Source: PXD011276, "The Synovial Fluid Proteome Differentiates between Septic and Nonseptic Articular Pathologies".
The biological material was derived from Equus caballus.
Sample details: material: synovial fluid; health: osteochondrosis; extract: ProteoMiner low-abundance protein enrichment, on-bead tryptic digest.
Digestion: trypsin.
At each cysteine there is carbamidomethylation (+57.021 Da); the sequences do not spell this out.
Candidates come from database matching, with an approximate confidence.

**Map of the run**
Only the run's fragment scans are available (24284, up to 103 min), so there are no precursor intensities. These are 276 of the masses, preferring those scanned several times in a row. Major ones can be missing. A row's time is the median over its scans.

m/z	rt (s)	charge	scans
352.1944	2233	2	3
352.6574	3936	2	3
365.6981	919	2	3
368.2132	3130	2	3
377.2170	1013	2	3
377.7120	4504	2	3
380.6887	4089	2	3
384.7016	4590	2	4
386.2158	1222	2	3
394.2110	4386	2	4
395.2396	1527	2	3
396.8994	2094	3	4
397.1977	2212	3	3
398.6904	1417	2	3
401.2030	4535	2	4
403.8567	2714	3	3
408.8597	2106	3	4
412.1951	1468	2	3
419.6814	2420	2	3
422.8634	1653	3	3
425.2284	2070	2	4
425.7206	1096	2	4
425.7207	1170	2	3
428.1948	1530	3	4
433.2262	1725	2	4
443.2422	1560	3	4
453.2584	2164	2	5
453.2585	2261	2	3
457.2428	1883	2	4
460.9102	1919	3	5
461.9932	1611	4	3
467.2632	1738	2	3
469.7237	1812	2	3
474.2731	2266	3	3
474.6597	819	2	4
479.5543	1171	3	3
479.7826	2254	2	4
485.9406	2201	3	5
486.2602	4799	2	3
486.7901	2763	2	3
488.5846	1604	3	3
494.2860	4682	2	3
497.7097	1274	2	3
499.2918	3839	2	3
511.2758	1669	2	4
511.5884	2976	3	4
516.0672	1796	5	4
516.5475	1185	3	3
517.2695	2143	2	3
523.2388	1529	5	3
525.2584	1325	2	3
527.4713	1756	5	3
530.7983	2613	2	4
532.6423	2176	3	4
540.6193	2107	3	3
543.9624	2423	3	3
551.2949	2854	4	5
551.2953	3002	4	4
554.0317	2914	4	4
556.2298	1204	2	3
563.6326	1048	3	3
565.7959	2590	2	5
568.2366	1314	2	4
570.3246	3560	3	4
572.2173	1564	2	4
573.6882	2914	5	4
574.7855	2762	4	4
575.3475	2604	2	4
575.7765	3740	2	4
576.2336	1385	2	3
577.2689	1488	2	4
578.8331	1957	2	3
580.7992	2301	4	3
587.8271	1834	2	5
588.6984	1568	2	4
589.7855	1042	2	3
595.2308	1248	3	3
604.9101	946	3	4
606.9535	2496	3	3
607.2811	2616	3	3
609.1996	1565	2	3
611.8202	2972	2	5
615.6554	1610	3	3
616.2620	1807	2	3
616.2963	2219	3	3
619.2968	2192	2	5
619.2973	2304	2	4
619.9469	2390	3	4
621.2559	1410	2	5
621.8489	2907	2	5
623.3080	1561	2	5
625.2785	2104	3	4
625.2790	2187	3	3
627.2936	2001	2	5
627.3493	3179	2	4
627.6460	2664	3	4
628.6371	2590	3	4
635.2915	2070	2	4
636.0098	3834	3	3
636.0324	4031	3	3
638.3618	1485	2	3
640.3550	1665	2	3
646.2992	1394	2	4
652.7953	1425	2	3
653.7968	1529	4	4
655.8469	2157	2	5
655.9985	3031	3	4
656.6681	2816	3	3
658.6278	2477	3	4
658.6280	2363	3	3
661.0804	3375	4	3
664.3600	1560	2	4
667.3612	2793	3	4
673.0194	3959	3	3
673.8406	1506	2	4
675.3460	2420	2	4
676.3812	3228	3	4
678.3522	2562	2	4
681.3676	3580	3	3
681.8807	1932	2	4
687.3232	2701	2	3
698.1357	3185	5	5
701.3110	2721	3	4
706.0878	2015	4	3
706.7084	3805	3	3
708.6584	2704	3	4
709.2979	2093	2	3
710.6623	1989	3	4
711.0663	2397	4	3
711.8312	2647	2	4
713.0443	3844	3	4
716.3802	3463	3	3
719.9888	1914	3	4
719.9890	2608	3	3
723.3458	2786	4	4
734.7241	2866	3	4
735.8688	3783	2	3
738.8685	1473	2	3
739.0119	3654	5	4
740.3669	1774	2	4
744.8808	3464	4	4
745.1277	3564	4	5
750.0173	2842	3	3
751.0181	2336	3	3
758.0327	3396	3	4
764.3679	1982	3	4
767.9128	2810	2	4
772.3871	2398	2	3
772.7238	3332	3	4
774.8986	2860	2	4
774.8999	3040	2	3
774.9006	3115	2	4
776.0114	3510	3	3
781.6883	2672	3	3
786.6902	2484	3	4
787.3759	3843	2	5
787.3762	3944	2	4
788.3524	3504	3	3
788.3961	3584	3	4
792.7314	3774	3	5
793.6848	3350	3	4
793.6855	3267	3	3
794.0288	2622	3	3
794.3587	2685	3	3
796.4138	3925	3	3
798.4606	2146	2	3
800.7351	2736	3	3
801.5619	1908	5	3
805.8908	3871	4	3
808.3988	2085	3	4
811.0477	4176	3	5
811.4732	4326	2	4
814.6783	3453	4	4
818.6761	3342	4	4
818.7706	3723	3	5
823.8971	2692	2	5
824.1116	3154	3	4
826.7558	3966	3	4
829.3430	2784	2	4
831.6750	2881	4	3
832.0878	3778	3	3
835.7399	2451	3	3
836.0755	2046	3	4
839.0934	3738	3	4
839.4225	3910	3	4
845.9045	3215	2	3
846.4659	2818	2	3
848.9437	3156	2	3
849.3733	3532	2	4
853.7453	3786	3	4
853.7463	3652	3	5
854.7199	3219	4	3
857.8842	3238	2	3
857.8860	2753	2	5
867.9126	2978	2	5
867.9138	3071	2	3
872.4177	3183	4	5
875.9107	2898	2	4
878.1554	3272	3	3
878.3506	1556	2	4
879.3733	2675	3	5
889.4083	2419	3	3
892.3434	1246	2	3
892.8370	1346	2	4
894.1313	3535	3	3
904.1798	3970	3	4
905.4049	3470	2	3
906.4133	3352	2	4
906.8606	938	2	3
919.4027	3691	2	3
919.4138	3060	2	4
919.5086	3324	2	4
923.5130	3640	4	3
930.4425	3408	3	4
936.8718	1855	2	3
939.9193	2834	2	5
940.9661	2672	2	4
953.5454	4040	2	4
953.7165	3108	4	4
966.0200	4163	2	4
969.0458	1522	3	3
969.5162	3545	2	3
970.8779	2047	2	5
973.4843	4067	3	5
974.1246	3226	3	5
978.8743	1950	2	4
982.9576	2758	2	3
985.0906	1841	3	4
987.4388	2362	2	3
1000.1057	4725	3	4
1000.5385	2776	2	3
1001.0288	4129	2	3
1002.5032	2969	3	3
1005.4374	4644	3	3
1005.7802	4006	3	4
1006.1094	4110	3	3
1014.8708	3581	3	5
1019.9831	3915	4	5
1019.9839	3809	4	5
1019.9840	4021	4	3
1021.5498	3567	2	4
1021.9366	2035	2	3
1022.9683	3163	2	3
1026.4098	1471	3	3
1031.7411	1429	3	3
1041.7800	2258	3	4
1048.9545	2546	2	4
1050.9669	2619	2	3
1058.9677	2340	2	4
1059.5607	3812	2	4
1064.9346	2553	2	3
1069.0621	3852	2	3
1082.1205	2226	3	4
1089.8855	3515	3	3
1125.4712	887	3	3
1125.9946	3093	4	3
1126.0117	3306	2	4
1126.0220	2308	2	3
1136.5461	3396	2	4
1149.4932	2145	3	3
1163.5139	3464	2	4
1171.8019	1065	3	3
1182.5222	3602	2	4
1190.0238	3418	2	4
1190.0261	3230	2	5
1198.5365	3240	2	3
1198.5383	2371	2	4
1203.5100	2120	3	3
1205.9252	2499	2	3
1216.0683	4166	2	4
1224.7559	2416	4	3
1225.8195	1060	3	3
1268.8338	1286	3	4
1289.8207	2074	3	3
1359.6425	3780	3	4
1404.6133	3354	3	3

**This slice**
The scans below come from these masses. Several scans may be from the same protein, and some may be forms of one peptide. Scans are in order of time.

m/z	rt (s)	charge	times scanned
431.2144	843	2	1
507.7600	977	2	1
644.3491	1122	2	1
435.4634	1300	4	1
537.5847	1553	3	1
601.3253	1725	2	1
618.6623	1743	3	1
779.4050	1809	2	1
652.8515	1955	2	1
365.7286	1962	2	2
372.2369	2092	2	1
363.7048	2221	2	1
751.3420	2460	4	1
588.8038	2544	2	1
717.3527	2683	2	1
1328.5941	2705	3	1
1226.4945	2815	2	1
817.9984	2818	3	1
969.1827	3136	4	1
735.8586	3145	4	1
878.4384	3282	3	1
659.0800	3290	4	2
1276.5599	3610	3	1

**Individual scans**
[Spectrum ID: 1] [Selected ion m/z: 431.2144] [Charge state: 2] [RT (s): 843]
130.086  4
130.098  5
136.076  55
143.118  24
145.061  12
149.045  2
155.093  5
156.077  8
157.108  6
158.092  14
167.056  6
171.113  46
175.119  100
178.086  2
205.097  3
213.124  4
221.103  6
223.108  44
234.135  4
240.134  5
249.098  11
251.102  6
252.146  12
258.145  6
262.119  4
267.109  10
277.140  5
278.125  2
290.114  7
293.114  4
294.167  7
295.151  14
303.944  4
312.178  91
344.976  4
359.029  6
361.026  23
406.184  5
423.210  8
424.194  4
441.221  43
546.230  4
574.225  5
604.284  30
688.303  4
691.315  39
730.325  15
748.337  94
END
Assigned peaks:
immonium Y: 136.076
a2: 143.118
int GS: 145.061
y1-H2O: 157.108
y1-NH3: 158.092
b2: 171.113
y1: 175.119
int SY-CO: 223.108
b3-H2O: 240.134
int EH-H2O: 249.098
int SY: 251.102
b3: 258.145
int EH: 267.109
int YE: 293.114
y2-H2O: 294.167
y2-NH3: 295.151
y2: 312.178
y3-H2O: 423.210
y3-NH3: 424.194
y3: 441.221
y4: 604.284
y5: 691.315
y6-H2O: 730.325
y6: 748.337
Possible identities:
* LGSYEHR, 0.99
Protein: Inter-alpha-trypsin inhibitor heavy chain 2 (ITIH2, F7DAF6)

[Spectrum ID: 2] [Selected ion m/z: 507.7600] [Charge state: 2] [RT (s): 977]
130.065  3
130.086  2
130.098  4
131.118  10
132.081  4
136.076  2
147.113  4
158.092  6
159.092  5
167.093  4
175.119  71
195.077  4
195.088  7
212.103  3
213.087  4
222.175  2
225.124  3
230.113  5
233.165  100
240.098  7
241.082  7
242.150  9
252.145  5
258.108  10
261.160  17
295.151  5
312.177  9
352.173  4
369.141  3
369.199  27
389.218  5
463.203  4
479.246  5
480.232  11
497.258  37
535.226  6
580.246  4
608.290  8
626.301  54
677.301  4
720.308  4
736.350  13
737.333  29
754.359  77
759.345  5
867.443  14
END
Assigned peaks:
y1-NH3: 158.092
int GH-CO: 167.093
y1: 175.119
int GH: 195.088
int QE-CO: 230.113
a2: 233.165
int QE-H2O: 240.098
int LQ: 242.150
int QE: 258.108
b2: 261.160
y2-NH3: 295.151
y2: 312.177
y3-NH3: 352.173
y3: 369.199
b3: 389.218
y4-H2O: 479.246
y4-NH3: 480.232
y4: 497.258
y5-H2O: 608.290
y5: 626.301
y6-H2O: 736.350
y6-NH3: 737.333
y6: 754.359
y7: 867.443
Possible identities:
* FLQEQGHR, 0.99
Protein: TNF receptor associated factor 2 (TRAF2, A0A9L0R9Q4)

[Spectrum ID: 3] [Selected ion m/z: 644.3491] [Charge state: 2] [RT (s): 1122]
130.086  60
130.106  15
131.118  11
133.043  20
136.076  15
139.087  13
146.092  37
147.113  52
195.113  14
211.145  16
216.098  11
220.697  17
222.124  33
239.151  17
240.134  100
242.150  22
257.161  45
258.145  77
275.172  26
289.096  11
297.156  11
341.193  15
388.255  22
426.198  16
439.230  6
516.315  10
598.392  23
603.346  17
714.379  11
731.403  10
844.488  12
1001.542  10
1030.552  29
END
Assigned peaks:
y1-NH3: 130.086
y1: 147.113
int NT: 216.098
b2-H2O: 240.134
int IQ: 242.150
y2-H2O: 257.161
b2: 258.145
y2: 275.172
b3-H2O: 297.156
y3: 388.255
b4-H2O: 426.198
y5: 603.346
y6-NH3: 714.379
y6: 731.403
y7: 844.488
y9: 1030.552
Possible identities:
* EKGEIQNTLQK, 0.99
Protein: Kallikrein B1 (KLKB1, A0A9L0S4R5)

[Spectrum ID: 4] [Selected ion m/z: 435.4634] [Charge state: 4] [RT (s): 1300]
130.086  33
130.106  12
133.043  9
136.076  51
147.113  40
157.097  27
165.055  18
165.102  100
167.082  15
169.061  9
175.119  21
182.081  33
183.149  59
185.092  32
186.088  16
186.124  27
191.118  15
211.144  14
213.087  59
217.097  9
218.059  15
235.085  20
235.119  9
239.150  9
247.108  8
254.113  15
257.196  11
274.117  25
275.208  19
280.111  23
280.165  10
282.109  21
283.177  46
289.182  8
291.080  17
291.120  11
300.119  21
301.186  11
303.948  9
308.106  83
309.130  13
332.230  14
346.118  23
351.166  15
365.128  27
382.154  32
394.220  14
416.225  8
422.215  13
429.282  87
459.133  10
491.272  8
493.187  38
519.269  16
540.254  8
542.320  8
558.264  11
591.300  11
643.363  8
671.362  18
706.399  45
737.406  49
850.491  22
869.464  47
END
Assigned peaks:
y1-NH3: 130.086
immonium C(cam): 133.043
y1: 147.113
y2-H2O: 257.196
y2: 275.208
a2: 280.111
int PDS-H2O: 282.109
int PGK: 283.177
int PDS: 300.119
b2: 308.106
int GNH: 309.130
y3: 332.230
int CGQ: 346.118
b3: 365.128
y12+++: 416.225
int LGNH: 422.215
y4: 429.282
b4: 493.187
int PLGNH: 519.269
y7: 737.406
y8: 850.491
Possible identities:
* FCGQPDSPLGNHPGKK, 0.99
Protein: Complement C1r subcomponent (C1R, F6Z5L1)

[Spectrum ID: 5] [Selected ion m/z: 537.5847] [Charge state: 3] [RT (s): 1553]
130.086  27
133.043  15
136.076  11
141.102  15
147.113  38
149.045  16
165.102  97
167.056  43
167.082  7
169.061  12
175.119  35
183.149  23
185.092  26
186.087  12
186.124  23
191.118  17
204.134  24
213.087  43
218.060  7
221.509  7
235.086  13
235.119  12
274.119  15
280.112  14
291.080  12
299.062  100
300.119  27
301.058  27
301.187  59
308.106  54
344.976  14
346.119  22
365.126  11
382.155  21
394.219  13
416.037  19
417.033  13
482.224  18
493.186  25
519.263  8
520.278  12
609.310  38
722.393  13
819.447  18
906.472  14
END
Against scan 4, this peptide measures about 128.09 Da lighter. Recurring here: that scan's b2, b3, b4 and y1. Shifted by that mass: that scan's y3 to 204.134 (y2 here), y4 to 301.187 (y3 here), y7 to 609.310 (y6 here), y8 to 722.393 (y7 here).
Assigned peaks:
y1-NH3: 130.086
immonium C(cam): 133.043
y1: 147.113
y2-H2O: 186.124
y2: 204.134
a2: 280.112
int PDS: 300.119
y3: 301.187
b2: 308.106
int CGQ: 346.119
b3: 365.126
b4: 493.186
int PLGNH: 519.263
y6: 609.310
y7: 722.393
y8: 819.447
y9: 906.472
Possible identities:
* FCGQPDSPLGNHPGK, 0.99
Protein: Complement C1r subcomponent (C1R, F6Z5L1)

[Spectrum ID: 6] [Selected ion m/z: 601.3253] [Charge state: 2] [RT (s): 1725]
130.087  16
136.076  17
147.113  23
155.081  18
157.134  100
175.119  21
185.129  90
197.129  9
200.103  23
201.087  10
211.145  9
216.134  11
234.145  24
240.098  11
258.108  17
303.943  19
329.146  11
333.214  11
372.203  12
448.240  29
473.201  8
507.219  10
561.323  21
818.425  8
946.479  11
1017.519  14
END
Assigned peaks:
y1-NH3: 130.087
y1: 147.113
a2: 157.134
b2: 185.129
int AAG: 200.103
int AQ(deam): 201.087
y2-H2O: 216.134
y2: 234.145
int Q(deam)Q: 258.108
int AQ(deam)Q: 329.146
y3: 333.214
y4: 448.240
y5: 561.323
y7: 818.425
y9: 946.479
y10: 1017.519
Possible identities:
* LAAGAQ(deam)QIDVSK, 0.55
* LAAGAQQ(deam)IDVSK, 0.45
The doubt is over which residue is modified.
Protein: Plasminogen (PLG, A0A9L0SQ87)

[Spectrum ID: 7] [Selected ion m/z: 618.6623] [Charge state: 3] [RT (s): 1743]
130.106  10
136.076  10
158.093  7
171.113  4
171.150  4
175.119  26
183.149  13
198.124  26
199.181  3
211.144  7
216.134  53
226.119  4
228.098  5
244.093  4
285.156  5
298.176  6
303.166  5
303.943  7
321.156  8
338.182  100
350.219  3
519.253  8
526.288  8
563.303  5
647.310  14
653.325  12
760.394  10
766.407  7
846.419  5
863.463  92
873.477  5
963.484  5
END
Assigned peaks:
y1-NH3: 158.093
y1: 175.119
b3: 350.219
y4: 519.253
y5: 647.310
y6: 760.394
y7: 873.477
b9-H2O: 963.484
Possible identities:
* IVHQESTSVLLQQSER, 0.90
Protein: Desmoglein 2 (DSG2, A0A3Q2ICB7)

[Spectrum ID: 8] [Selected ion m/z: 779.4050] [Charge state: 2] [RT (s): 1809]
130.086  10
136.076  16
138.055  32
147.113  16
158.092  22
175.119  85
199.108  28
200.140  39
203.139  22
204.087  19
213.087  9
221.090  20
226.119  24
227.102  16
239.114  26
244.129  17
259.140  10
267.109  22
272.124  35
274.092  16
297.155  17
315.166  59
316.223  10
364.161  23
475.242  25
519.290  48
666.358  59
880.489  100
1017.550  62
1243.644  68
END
Assigned peaks:
y1-NH3: 158.092
y1: 175.119
int PE-CO: 199.108
b2: 200.140
int DP: 213.087
int PE: 227.102
int HT: 239.114
int KD: 244.129
y2-NH3: 259.140
int EH: 267.109
b3-H2O: 297.155
b3: 315.166
int PEH: 364.161
y5: 519.290
y6: 666.358
y8: 880.489
y9: 1017.550
y11: 1243.644
Possible identities:
* AKDPEHTLFGSVTR, 0.99
Protein: Complement C1s subcomponent (C1S, A0A9L0SXE9)

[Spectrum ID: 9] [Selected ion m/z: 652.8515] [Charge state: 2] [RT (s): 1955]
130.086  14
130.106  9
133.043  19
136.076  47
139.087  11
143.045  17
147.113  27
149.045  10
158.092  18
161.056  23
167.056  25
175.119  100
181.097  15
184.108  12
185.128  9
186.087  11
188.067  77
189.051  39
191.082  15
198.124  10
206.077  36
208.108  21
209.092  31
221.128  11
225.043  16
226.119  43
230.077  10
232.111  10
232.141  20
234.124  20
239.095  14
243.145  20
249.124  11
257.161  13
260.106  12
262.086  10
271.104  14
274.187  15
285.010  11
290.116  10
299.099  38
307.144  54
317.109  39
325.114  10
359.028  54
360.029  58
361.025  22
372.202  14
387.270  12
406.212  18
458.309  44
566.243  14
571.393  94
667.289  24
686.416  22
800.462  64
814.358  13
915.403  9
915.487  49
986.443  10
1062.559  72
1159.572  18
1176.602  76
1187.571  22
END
Assigned peaks:
y1-NH3: 158.092
y1: 175.119
b2-NH3: 226.119
b2: 243.145
y2-NH3: 257.161
y2: 274.187
b3-H2O: 372.202
y3: 387.270
y4: 458.309
y5: 571.393
y6: 686.416
y7: 800.462
y8: 915.487
y9: 1062.559
y10-NH3: 1159.572
y10: 1176.602
Possible identities:
* KNFDNDIALVR, 0.99
Protein: Complement C1s subcomponent (C1S, A0A9L0SXE9)

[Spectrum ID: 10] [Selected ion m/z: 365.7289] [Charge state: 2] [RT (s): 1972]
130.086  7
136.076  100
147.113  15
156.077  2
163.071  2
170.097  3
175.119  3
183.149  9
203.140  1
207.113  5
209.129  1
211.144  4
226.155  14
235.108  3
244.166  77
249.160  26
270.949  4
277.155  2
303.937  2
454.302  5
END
Assigned peaks: none
Possible identities: unknown

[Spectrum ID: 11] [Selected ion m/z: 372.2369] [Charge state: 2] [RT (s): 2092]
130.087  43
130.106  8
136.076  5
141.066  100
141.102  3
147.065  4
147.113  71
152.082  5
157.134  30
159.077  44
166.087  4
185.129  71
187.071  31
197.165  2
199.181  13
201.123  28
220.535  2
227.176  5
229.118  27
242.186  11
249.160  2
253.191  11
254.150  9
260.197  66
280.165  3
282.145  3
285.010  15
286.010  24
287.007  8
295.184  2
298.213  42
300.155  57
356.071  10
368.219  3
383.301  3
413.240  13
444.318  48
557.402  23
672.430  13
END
Assigned peaks:
y1-NH3: 130.087
y1: 147.113
int IA-CO: 157.134
a2: 159.077
int IA: 185.129
b2: 187.071
int LL-CO: 199.181
int DI-CO: 201.123
int LL: 227.176
int DI: 229.118
y2-H2O: 242.186
y2: 260.197
b3-H2O: 282.145
int IAL: 298.213
b3: 300.155
int DIAL: 413.240
y4: 444.318
y5: 557.402
y6: 672.430
Possible identities:
* ADIALLK, 0.40
* ADIALIK, 0.40
Mass alone cannot separate the I and L versions.
Protein: Plasminogen (PLG, A0A9L0SQ87), if the peptide is right

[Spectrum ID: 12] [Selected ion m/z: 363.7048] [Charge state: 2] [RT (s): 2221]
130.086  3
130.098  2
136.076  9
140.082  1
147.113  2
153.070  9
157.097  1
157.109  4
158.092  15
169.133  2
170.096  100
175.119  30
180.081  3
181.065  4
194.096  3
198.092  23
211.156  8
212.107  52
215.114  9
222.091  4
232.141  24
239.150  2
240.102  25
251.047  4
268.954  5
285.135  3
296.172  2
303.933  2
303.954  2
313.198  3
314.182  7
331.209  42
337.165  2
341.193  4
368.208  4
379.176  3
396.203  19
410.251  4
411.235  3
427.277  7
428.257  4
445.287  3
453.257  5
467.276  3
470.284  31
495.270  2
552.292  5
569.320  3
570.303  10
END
Assigned peaks:
int VG: 157.097
y1-H2O: 157.109
y1-NH3: 158.092
y1: 175.119
a3: 212.107
y2-NH3: 215.114
b3-H2O: 222.091
y2: 232.141
b3: 240.102
y3-H2O: 313.198
y3-NH3: 314.182
y3: 331.209
a4: 368.208
b4-NH3: 379.176
b4: 396.203
a5: 467.276
y4-NH3: 470.284
b5: 495.270
b6: 552.292
Possible identities:
* (pyro)-QGARVGR, 0.45
Protein: O-phosphoseryl-tRNA(Sec) selenium transferase (SEPSECS, A0A9L0STJ3), if the peptide is right

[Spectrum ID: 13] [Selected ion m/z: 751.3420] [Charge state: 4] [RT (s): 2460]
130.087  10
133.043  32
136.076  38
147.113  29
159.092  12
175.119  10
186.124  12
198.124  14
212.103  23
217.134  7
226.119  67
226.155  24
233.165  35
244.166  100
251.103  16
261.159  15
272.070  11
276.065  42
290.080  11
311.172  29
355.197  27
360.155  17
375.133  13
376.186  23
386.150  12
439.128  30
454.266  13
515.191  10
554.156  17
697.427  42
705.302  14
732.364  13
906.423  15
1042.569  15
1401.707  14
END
Assigned peaks:
y1-NH3: 130.087
immonium C(cam): 133.043
immonium Y: 136.076
y1: 147.113
int GK: 186.124
int PQ-CO: 198.124
int PQ: 226.119
y2-H2O: 226.155
a2: 233.165
y2: 244.166
b2: 261.159
int CE-H2O: 272.070
int CD: 276.065
int CE: 290.080
y3-H2O: 355.197
int PFD: 360.155
int CDV: 375.133
b3: 376.186
int PQC: 386.150
int DYC: 439.128
y4-H2O: 454.266
int PQCE: 515.191
int DYCD: 554.156
y6: 697.427
int PFDCGK: 705.302
y9: 1042.569
y12: 1401.707
Possible identities:
* LFDYCDVPQCESSPFDCGKPKVEPK, 0.90
Protein: Plasminogen (PLG, A0A9L0SQ87)

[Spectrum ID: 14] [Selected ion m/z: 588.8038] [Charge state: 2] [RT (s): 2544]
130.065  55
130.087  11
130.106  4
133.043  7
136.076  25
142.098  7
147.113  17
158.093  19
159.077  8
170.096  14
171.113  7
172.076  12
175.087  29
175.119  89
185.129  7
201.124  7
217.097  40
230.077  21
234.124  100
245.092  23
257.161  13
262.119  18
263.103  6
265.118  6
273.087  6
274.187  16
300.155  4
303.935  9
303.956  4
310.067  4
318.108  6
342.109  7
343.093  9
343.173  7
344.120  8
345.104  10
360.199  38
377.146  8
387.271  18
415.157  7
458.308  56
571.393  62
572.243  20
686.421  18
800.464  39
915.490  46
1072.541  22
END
Relative to scan 9, the neutral mass is about 128.10 Da lighter. Recurring here: scan 9's y1, y2, y3, y4, y5, y6, y7 and y8.
Assigned peaks:
y1-NH3: 158.093
y1: 175.119
int IA: 185.129
int DN: 230.077
a2: 234.124
b2-NH3: 245.092
y2-NH3: 257.161
b2: 262.119
int FD: 263.103
y2: 274.187
int DIA: 300.155
int DND: 345.104
b3: 377.146
y3: 387.271
y4: 458.308
y5: 571.393
y6: 686.421
y7: 800.464
y8: 915.490
Possible identities:
* NFDNDIALVR, 0.99
Protein: Complement C1s subcomponent (C1S, A0A9L0SXE9)

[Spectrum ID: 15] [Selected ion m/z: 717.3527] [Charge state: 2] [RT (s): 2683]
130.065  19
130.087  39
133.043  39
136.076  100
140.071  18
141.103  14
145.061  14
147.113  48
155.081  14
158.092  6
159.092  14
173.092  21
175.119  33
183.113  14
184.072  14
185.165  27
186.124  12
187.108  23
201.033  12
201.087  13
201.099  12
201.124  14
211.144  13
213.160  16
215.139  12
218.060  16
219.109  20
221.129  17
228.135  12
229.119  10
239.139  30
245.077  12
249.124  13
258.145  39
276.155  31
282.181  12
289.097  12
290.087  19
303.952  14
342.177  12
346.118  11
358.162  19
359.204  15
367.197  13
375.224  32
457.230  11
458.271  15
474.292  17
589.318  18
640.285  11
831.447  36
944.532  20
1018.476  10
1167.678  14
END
Assigned peaks:
y1-NH3: 130.087
immonium C(cam): 133.043
b2: 145.061
y1: 147.113
b3-H2O: 184.072
y2-H2O: 258.145
y2: 276.155
int GCQ: 346.118
int LED: 358.162
y3: 375.224
int LEDV: 457.230
y4: 474.292
y5: 589.318
y7: 831.447
y8: 944.532
Possible identities:
* GSGCQLLEDVVEK, 0.99
Protein: Secretoglobin family 2A member 2 (LOC100629936, F6WF42)

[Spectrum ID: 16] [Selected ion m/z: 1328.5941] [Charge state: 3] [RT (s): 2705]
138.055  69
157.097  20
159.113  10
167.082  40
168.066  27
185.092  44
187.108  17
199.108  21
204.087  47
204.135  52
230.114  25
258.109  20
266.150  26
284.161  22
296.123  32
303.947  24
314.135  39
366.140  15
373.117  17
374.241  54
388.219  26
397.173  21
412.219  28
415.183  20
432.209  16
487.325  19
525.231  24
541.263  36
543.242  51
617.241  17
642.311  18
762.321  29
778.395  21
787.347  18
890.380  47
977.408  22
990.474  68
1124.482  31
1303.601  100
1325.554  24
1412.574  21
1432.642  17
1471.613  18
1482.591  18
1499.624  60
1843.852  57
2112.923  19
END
Assigned peaks:
int SP-CO: 157.097
y3++: 159.113
int SP-H2O: 167.082
int SP: 185.092
y2-NH3: 187.108
int PT: 199.108
y2: 204.135
int TQ: 230.114
b4-H2O++: 258.109
int VPS-H2O: 266.150
int VPS: 284.161
int PTD-H2O: 296.123
int PTD: 314.135
int PDC: 373.117
y4: 374.241
int QVPS: 412.219
int PTDT: 415.183
y5: 487.325
int PSVQE: 541.263
int PTDTQ: 543.242
b5-NH3: 617.241
int PTDTQV: 642.311
b6: 762.321
y7: 778.395
b7: 890.380
b8: 977.408
y9: 990.474
b9: 1124.482
y12: 1303.601
b11: 1325.554
b12: 1412.574
y13: 1432.642
b13-NH3: 1482.591
b13: 1499.624
y17: 1843.852
Possible identities:
* RCSETQQSFSNSSPTDTQVPSVQEPSEPDCMLGIGK, 0.90
Protein: Plasminogen (PLG, A0A9L0SQ87)

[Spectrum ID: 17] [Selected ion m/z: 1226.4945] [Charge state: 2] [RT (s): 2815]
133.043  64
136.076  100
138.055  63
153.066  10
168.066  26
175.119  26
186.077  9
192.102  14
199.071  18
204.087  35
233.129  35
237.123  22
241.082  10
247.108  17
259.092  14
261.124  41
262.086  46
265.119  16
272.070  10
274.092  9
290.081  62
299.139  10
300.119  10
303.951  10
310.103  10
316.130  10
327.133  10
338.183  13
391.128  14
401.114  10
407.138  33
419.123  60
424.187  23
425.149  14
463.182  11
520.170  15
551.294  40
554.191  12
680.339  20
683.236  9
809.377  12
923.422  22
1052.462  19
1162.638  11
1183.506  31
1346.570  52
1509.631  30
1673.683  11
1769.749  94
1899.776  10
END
Assigned peaks:
immonium C(cam): 133.043
immonium Y: 136.076
y1: 175.119
int PY-CO: 233.129
a2: 237.123
int EE-H2O: 241.082
b2-H2O: 247.108
int EE: 259.092
int PY: 261.124
int TC: 262.086
b2: 265.119
int CE-H2O: 272.070
int CE: 290.081
int YY-CO: 299.139
int YY: 327.133
y2: 338.183
int TCE: 391.128
int CEE-H2O: 401.114
b3-H2O: 407.138
int CEE: 419.123
int PYY: 424.187
b3: 425.149
int TCEE: 520.170
y5: 551.294
b4: 554.191
y6: 680.339
b5: 683.236
y7: 809.377
y8: 923.422
y9: 1052.462
y10: 1183.506
y11: 1346.570
y12: 1509.631
y14: 1769.749
Possible identities:
* YTCEEPYYYMENEEGGVYR, 0.99
Protein: Complement C1s subcomponent (C1S, A0A9L0SXE9)

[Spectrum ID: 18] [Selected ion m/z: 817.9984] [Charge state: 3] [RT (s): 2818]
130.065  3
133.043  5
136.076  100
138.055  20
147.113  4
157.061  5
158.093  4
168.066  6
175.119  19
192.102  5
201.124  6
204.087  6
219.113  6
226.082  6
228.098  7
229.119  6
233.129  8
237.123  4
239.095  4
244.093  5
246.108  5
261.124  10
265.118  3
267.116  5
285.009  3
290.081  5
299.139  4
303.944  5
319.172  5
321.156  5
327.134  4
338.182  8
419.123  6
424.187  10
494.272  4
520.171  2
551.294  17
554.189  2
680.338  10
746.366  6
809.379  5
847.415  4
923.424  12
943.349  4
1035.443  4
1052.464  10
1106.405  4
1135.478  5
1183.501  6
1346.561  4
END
Same neutral mass as scan 17, at another charge and at about the same time. The peaks in common include scan 17's y2, y5, y6, y7, y8, y9, y10 and y11.
Assigned peaks:
immonium C(cam): 133.043
immonium Y: 136.076
y1-NH3: 158.093
y1: 175.119
int EN-H2O: 226.082
int PY-CO: 233.129
a2: 237.123
int EN: 244.093
int PY: 261.124
b2: 265.118
int CE: 290.081
int YY-CO: 299.139
y2-NH3: 321.156
int YY: 327.134
y2: 338.182
int CEE: 419.123
int PYY: 424.187
y4: 494.272
int TCEE: 520.171
y5: 551.294
b4: 554.189
y6: 680.338
y7: 809.379
y8: 923.424
b7: 943.349
y9-NH3: 1035.443
y9: 1052.464
b8: 1106.405
y10: 1183.501
y11: 1346.561
Possible identities:
* YTCEEPYYYMENEEGGVYR, 0.99
Protein: Complement C1s subcomponent (C1S, A0A9L0SXE9)

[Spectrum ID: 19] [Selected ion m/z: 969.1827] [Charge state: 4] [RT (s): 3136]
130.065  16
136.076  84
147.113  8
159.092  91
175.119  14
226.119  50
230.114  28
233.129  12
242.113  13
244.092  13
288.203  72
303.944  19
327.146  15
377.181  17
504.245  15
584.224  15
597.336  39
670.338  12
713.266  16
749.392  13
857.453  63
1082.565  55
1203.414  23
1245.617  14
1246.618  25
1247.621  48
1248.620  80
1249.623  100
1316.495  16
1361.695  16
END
Assigned peaks:
immonium Y: 136.076
y1: 175.119
int PQ: 226.119
int PSG: 242.113
int NE: 244.092
y2: 288.203
int PSGYV: 504.245
b5: 584.224
y5: 597.336
b6: 713.266
y7: 857.453
y9: 1082.565
b10: 1203.414
y10: 1245.617
b11: 1316.495
Possible identities:
* HSCQAECSNELYTEPSGYVSSLEYPQPYPPDLR, 0.90
Protein: Complement C1r subcomponent (C1R, F6Z5L1)

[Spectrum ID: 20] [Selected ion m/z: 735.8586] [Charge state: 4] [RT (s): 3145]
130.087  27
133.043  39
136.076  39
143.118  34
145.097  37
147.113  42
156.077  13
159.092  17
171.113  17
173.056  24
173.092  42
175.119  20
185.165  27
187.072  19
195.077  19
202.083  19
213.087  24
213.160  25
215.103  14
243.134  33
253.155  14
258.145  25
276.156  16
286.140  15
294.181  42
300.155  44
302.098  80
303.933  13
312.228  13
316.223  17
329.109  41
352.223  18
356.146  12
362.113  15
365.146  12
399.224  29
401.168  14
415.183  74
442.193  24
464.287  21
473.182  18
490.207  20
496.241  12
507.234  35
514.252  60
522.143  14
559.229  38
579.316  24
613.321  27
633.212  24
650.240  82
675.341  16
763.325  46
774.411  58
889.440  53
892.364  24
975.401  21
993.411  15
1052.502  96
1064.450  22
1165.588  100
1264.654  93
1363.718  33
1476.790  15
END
Assigned peaks:
y1-NH3: 130.087
immonium C(cam): 133.043
immonium Y: 136.076
int AV-CO: 143.118
int TA-CO: 145.097
y1: 147.113
int AV: 171.113
int DG: 173.056
int TA: 173.092
int LV-CO: 185.165
int GE: 187.072
int SN: 202.083
int LV: 213.160
int VD: 215.103
int LE: 243.134
y2-H2O: 258.145
y2: 276.156
int AVD: 286.140
int GEL: 300.155
int DGE: 302.098
int LVV: 312.228
int CSN: 362.113
int GELV: 399.224
int VDGE: 401.168
int DGEL: 415.183
b4-NH3: 473.182
b4: 490.207
int CSNC: 522.143
b5-NH3: 633.212
b5: 650.240
y5: 675.341
b6: 763.325
y6: 774.411
y7: 889.440
b7: 892.364
b8-H2O: 975.401
b8: 993.411
y8: 1052.502
b9: 1064.450
y9: 1165.588
y10: 1264.654
y11: 1363.718
Possible identities:
* KCSNCLETAVDGELVVLYDVNREEK, 0.99
Protein: Inter-alpha-trypsin inhibitor heavy chain 2 (ITIH2, F7DAF6)

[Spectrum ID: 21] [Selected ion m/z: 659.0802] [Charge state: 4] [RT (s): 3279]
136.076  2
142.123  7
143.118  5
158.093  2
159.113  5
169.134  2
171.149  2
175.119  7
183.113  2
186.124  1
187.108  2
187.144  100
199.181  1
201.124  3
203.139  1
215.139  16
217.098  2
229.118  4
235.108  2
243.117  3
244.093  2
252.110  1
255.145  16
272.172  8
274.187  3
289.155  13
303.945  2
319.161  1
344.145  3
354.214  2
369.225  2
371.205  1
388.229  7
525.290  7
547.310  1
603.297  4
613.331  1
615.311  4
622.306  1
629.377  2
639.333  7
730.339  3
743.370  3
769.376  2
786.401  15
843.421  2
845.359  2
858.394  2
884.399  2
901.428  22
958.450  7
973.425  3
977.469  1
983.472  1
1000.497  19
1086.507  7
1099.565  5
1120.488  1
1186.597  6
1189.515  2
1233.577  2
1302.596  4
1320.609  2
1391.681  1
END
Assigned peaks:
y1-NH3: 158.093
int SV-CO: 159.113
y1: 175.119
int SV: 187.108
a2: 187.144
int LD-CO: 201.124
b2: 215.139
int FS-H2O: 217.098
int LD: 229.118
int FS: 235.108
int DQ: 244.093
int NH: 252.110
y2: 274.187
int LDD: 344.145
y3-NH3: 371.205
y3: 388.229
y4: 525.290
y5-NH3: 622.306
y5: 639.333
y6: 786.401
y7-NH3: 884.399
y7: 901.428
y8-NH3: 983.472
y8: 1000.497
y9: 1099.565
y10: 1186.597
Possible identities:
* TILDDLRTEDQFSVVDFNHNVR, 0.99
Protein: Inter-alpha-trypsin inhibitor heavy chain 2 (ITIH2, F7DAF6)

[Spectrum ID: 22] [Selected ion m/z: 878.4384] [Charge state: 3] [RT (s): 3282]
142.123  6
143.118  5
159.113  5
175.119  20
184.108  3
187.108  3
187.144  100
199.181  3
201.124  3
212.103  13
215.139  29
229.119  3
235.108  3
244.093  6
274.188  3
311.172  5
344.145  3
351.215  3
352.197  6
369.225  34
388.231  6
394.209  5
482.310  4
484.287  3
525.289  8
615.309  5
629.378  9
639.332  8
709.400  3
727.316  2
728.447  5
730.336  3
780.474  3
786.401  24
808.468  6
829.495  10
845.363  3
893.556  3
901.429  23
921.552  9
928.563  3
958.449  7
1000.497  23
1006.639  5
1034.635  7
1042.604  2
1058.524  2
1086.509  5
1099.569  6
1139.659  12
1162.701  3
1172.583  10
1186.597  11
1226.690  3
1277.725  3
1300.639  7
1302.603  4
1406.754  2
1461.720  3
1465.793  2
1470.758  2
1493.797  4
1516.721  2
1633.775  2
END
Same neutral mass as scan 21, at another charge and at about the same time. Recurring here: scan 21's y3, y4, y5, y6, y7, y8, y9 and y10.
Assigned peaks:
int SV-CO: 159.113
y1: 175.119
int SV: 187.108
a2: 187.144
b2: 215.139
int FS: 235.108
int DQ: 244.093
y2: 274.188
int LDD: 344.145
y3: 388.231
y4: 525.289
y5: 639.332
y6: 786.401
y7: 901.429
y8: 1000.497
y9: 1099.569
b10: 1172.583
y10: 1186.597
b11: 1300.639
y12: 1461.720
b13-H2O: 1516.721
Possible identities:
* TILDDLRTEDQFSVVDFNHNVR, 0.99
Protein: Inter-alpha-trypsin inhibitor heavy chain 2 (ITIH2, F7DAF6)
Probable co-eluting peptide: VEVRPQVLIQDESPNVTVFIPPR [z=3] - b2 229.119, y3 369.225, y4 482.310, b4 484.287, y5 629.378, b6 709.400, y6 728.447, b7 808.468, y7 829.495, b8 921.552, y8 928.563, b9 1034.635, y9 1042.604, y10 1139.659, b10 1162.701, y11 1226.690, b11 1277.725, y13 1470.758, b13 1493.797

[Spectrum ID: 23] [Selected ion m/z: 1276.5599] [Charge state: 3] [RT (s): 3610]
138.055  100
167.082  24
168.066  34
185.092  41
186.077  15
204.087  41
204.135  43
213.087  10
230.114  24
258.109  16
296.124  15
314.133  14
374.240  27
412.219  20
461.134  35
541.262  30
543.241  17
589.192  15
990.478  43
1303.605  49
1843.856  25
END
Relative to scan 16, the neutral mass is about 156.10 Da lighter. Recurring here: scan 16's y2, y4, y9, y12 and y17.
Assigned peaks:
y2: 204.135
int PTD-H2O: 296.124
int PTD: 314.133
y4: 374.240
int QVPS: 412.219
int PSVQE: 541.262
int PTDTQ: 543.241
b5-NH3: 589.192
y9: 990.478
y12: 1303.605
y17: 1843.856
Possible identities:
* CSETQQSFSNSSPTDTQVPSVQEPSEPDCMLGIGK, 0.60
Protein: Plasminogen (PLG, A0A9L0SQ87), if the peptide is right

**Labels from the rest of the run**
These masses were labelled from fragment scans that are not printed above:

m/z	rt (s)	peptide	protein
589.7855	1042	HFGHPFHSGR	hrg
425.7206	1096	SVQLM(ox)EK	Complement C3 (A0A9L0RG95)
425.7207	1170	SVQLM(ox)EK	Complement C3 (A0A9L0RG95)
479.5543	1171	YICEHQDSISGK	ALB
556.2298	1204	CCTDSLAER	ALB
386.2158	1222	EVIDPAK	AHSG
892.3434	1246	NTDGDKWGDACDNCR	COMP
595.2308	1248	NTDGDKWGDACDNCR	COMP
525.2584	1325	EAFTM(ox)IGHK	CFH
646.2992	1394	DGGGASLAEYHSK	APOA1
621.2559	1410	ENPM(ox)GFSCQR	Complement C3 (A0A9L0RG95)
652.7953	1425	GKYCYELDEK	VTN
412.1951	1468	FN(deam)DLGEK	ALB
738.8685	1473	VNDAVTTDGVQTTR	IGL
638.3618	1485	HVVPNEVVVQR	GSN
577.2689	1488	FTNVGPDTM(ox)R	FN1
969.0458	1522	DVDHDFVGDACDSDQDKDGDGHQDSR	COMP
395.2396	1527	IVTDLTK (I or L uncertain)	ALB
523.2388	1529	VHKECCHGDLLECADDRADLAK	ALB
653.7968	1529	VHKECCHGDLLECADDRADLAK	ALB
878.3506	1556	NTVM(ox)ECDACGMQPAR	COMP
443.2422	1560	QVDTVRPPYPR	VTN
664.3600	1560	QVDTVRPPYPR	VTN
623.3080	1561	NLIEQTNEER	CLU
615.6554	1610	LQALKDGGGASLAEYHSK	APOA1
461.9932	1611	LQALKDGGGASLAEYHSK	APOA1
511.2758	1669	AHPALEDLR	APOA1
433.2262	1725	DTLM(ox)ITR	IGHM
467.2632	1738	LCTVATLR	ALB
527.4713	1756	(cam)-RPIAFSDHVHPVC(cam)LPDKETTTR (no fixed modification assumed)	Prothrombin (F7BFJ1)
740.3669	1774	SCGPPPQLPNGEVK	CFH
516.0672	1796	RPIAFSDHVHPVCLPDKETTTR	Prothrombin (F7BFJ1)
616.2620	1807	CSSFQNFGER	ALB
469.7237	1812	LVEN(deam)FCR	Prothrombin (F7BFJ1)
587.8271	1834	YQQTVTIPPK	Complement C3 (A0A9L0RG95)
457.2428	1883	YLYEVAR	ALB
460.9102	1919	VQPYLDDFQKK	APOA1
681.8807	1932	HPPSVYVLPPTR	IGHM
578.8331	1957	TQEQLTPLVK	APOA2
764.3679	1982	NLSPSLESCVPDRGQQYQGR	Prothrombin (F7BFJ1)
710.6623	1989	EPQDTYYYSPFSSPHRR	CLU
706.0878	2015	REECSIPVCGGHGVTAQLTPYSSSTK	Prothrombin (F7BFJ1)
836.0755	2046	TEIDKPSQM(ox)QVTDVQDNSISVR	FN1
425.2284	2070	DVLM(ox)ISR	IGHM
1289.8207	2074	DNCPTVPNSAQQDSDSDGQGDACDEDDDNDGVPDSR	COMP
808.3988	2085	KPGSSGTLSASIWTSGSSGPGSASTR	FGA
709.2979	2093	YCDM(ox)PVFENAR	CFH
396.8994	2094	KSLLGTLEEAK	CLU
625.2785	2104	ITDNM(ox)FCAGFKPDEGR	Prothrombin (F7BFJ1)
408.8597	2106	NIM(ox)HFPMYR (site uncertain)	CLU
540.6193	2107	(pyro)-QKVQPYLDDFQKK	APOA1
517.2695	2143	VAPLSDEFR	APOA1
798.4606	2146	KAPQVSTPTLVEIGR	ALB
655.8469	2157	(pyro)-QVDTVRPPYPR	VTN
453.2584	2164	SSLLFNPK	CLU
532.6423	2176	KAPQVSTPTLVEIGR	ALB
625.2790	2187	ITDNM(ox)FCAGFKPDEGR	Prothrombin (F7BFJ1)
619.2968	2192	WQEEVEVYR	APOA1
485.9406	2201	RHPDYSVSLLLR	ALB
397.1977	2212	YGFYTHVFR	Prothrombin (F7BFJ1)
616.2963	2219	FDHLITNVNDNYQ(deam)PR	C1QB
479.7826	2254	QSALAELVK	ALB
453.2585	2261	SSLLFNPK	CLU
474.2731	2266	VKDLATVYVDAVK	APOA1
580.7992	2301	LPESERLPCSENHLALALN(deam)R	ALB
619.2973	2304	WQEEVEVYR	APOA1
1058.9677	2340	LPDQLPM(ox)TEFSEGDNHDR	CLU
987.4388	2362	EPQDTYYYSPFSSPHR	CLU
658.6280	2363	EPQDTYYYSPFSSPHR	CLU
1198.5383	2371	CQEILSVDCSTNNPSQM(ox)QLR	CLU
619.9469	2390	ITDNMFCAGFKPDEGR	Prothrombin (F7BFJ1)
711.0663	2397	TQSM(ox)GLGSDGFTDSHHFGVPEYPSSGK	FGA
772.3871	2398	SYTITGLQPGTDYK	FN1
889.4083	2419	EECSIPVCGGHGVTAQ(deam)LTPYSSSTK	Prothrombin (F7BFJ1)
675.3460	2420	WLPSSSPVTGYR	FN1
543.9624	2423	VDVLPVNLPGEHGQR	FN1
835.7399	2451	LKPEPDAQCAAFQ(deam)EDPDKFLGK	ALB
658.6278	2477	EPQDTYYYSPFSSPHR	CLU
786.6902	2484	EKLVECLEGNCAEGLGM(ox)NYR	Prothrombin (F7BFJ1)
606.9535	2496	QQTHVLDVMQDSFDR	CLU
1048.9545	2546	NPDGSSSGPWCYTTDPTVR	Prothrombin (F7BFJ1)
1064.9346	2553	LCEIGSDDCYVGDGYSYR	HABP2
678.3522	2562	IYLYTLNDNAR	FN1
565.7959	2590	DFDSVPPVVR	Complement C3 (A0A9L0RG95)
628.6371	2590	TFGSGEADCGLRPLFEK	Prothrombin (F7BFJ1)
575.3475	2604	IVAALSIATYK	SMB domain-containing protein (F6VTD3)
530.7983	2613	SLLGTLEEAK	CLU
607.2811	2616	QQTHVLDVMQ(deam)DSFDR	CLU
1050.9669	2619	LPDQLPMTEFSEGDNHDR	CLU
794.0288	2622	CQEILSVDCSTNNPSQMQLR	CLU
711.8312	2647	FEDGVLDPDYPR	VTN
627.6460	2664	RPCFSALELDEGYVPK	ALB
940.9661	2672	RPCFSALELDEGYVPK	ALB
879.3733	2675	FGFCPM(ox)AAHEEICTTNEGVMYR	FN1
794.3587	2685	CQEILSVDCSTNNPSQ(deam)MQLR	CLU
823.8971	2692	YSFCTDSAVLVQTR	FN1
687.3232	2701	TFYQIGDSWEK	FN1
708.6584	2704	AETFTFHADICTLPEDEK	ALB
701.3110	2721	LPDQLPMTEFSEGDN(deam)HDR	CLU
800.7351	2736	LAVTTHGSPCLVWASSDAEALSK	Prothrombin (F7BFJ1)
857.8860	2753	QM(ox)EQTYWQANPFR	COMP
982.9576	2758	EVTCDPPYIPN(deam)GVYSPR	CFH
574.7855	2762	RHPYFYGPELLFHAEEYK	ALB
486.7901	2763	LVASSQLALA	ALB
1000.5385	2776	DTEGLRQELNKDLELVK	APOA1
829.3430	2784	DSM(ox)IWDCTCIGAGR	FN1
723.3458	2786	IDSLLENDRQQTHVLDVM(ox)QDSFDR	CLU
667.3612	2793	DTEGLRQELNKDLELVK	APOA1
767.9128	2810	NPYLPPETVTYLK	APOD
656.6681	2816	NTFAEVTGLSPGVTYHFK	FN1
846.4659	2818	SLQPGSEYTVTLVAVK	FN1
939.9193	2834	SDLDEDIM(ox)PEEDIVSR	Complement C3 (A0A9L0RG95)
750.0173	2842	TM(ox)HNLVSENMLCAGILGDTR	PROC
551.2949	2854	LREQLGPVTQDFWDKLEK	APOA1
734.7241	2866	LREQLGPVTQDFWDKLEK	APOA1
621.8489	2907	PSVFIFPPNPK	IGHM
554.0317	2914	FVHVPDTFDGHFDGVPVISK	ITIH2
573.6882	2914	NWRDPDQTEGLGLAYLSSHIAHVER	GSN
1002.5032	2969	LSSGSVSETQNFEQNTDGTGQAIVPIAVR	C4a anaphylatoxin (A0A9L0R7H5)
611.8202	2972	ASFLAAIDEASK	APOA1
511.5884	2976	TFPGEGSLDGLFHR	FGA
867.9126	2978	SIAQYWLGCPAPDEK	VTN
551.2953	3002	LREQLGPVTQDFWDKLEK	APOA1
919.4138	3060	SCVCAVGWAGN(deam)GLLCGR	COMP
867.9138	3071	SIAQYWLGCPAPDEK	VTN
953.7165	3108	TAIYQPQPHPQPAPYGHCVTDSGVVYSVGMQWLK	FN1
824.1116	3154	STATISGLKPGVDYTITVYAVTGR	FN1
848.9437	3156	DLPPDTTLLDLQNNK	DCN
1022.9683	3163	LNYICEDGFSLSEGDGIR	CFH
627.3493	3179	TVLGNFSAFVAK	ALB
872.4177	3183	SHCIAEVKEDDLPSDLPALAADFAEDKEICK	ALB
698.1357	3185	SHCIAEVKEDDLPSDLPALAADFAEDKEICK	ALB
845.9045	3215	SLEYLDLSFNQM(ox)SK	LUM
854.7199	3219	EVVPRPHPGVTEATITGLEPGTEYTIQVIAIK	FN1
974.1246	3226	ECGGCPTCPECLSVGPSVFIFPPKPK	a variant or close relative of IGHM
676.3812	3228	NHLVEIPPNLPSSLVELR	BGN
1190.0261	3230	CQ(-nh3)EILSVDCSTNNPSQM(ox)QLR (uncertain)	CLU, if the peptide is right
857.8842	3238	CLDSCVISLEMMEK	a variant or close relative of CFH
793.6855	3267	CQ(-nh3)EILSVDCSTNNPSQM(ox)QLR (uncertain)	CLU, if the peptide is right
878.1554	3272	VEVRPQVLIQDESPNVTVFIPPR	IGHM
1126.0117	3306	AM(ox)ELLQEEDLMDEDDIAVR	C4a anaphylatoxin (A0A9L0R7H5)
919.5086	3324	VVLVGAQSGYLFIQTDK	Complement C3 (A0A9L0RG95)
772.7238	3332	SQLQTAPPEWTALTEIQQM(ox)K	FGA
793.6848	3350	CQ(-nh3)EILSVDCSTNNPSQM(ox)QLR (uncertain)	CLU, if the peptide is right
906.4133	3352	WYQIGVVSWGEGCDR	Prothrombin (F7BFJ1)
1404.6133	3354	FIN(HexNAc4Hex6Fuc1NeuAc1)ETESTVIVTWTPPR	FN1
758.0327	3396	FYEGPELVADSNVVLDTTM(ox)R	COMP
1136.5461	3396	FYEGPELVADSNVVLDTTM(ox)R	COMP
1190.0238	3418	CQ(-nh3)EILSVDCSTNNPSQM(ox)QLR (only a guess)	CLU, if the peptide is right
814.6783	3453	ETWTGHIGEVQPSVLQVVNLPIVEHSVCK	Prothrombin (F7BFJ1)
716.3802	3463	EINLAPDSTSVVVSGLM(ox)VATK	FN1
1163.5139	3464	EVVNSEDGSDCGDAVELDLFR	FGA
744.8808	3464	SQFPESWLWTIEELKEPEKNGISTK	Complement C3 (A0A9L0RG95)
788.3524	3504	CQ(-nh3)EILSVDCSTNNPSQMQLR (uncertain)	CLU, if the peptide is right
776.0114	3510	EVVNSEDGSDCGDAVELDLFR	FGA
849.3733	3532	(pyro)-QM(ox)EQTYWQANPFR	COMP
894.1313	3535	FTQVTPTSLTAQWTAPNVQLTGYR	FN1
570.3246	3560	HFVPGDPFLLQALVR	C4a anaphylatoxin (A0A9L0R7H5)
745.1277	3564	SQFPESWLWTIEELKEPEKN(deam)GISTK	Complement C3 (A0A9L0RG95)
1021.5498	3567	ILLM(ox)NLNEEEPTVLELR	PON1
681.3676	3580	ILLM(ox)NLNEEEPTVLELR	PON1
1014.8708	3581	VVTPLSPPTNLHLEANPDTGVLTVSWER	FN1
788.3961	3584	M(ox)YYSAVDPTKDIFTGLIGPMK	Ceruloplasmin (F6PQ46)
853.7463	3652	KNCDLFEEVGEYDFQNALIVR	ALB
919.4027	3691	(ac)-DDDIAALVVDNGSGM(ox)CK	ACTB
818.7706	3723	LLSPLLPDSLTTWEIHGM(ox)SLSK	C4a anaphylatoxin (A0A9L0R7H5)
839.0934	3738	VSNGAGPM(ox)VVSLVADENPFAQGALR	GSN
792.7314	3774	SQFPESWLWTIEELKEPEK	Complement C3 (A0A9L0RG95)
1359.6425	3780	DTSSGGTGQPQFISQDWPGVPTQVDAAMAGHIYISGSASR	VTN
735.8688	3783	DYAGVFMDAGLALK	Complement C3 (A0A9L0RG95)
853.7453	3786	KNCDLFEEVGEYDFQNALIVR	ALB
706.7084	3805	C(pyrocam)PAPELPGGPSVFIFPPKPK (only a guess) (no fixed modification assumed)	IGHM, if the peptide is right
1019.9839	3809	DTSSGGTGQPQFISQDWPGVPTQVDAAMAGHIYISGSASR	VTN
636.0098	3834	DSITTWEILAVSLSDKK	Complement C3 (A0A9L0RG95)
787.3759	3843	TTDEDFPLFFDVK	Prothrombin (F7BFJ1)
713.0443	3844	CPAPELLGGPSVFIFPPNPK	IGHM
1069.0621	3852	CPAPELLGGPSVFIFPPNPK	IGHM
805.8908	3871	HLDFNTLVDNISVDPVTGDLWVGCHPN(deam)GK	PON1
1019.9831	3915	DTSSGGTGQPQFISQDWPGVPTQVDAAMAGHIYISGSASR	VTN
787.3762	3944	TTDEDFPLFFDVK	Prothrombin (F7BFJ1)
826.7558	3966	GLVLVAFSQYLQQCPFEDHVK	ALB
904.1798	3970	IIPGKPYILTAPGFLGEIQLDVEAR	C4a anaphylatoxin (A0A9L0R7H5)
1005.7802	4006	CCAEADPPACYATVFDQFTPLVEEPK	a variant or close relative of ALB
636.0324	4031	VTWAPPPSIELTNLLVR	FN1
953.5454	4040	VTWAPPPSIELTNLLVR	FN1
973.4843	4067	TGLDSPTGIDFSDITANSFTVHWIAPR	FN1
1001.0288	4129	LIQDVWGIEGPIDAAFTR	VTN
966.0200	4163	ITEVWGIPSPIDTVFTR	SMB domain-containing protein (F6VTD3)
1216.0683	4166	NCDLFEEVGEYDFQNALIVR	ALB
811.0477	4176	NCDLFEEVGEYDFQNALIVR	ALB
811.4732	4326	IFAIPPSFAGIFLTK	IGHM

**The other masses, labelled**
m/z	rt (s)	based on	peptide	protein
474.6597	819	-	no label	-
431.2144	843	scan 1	LGSYEHR	ITIH2
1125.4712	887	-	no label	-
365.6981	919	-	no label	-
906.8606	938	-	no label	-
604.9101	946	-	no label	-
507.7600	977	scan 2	FLQEQGHR	TRAF2
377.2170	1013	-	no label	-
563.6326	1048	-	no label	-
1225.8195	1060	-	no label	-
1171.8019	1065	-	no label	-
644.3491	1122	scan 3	EKGEIQNTLQK	KLKB1
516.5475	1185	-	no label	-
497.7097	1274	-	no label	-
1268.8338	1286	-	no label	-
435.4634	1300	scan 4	FCGQPDSPLGNHPGKK	C1R
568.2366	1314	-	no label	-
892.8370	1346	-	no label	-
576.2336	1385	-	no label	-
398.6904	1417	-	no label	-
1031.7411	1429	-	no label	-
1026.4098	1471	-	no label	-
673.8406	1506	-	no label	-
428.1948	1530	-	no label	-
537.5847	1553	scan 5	FCGQPDSPLGNHPGK	C1R
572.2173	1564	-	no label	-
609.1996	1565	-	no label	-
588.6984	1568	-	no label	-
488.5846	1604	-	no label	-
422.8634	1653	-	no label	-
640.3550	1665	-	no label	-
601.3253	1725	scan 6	LAAGAQ(deam)QIDVSK (site uncertain)	PLG
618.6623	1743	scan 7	IVHQESTSVLLQQSER	DSG2
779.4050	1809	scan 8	AKDPEHTLFGSVTR	C1S
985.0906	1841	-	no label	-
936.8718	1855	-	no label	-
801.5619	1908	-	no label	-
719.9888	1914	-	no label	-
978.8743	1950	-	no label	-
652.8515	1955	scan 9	KNFDNDIALVR	C1S
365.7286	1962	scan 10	no label	-
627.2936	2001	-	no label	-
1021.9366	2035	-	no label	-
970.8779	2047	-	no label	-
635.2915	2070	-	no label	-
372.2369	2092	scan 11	ADIALLK (only a guess)	PLG, if the peptide is right
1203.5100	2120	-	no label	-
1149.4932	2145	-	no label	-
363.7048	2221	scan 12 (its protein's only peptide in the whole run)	(pyro)-QGARVGR (only a guess)	SEPSECS, if the peptide is right (rests on one peptide)
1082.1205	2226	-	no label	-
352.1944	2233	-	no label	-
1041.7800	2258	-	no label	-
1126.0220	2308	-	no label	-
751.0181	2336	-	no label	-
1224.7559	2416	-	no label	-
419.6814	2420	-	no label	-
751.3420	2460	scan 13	LFDYCDVPQCESSPFDCGKPKVEPK	PLG
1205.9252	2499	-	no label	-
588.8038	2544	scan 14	NFDNDIALVR	C1S
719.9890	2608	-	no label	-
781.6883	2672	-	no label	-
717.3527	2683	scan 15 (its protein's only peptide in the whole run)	GSGCQLLEDVVEK	Secretoglobin family 2A member 2 (F6WF42) (rests on one peptide)
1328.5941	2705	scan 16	RCSETQQSFSNSSPTDTQVPSVQEPSEPDCMLGIGK	PLG
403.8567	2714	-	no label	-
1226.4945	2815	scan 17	YTCEEPYYYMENEEGGVYR	C1S
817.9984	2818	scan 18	YTCEEPYYYMENEEGGVYR	C1S
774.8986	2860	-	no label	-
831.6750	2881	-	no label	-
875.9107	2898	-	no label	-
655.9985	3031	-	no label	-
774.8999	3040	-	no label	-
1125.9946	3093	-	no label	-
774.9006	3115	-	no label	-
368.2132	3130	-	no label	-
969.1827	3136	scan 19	HSCQAECSNELYTEPSGYVSSLEYPQPYPPDLR	C1R
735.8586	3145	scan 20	KCSNCLETAVDGELVVLYDVNREEK	ITIH2
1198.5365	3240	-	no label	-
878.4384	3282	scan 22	TILDDLRTEDQFSVVDFNHNVR	ITIH2
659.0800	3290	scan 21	TILDDLRTEDQFSVVDFNHNVR	ITIH2
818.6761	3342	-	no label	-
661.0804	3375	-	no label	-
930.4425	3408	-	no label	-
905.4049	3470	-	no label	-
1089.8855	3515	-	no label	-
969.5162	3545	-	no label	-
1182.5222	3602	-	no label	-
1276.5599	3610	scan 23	CSETQQSFSNSSPTDTQVPSVQEPSEPDCMLGIGK (uncertain)	PLG, if the peptide is right
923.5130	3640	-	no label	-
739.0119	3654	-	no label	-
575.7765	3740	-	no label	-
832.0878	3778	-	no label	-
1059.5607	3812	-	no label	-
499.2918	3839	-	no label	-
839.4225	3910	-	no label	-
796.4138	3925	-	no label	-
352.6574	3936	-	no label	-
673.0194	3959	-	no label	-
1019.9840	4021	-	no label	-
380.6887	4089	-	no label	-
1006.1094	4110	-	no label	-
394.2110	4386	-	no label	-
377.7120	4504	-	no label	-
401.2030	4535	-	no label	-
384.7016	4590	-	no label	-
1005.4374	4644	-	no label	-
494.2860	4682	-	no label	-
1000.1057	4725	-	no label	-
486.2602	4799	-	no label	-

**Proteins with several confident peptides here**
- Scans 1, 20, 21 and 22: 3 peptides of Inter-alpha-trypsin inhibitor heavy chain 2 (ITIH2, F7DAF6). These scans cover residues 191-197, 260-284 and 335-356 of its 946 residues.
- Scans 4, 5 and 19: 3 peptides of Complement C1r subcomponent (C1R, F6Z5L1). These scans cover residues 89-104 and 188-220 of its 706 residues.
- Scans 6, 13 and 16: 3 peptides of Plasminogen (PLG, A0A9L0SQ87). These scans cover residues 520-555, 619-643 and 713-724 of its 878 residues. Scans 11 and 23 may belong here too.
- Scans 8, 9, 14, 17 and 18: 4 peptides of Complement C1s subcomponent (C1S, A0A9L0SXE9). These scans cover residues 391-423 and 545-555 of its 710 residues.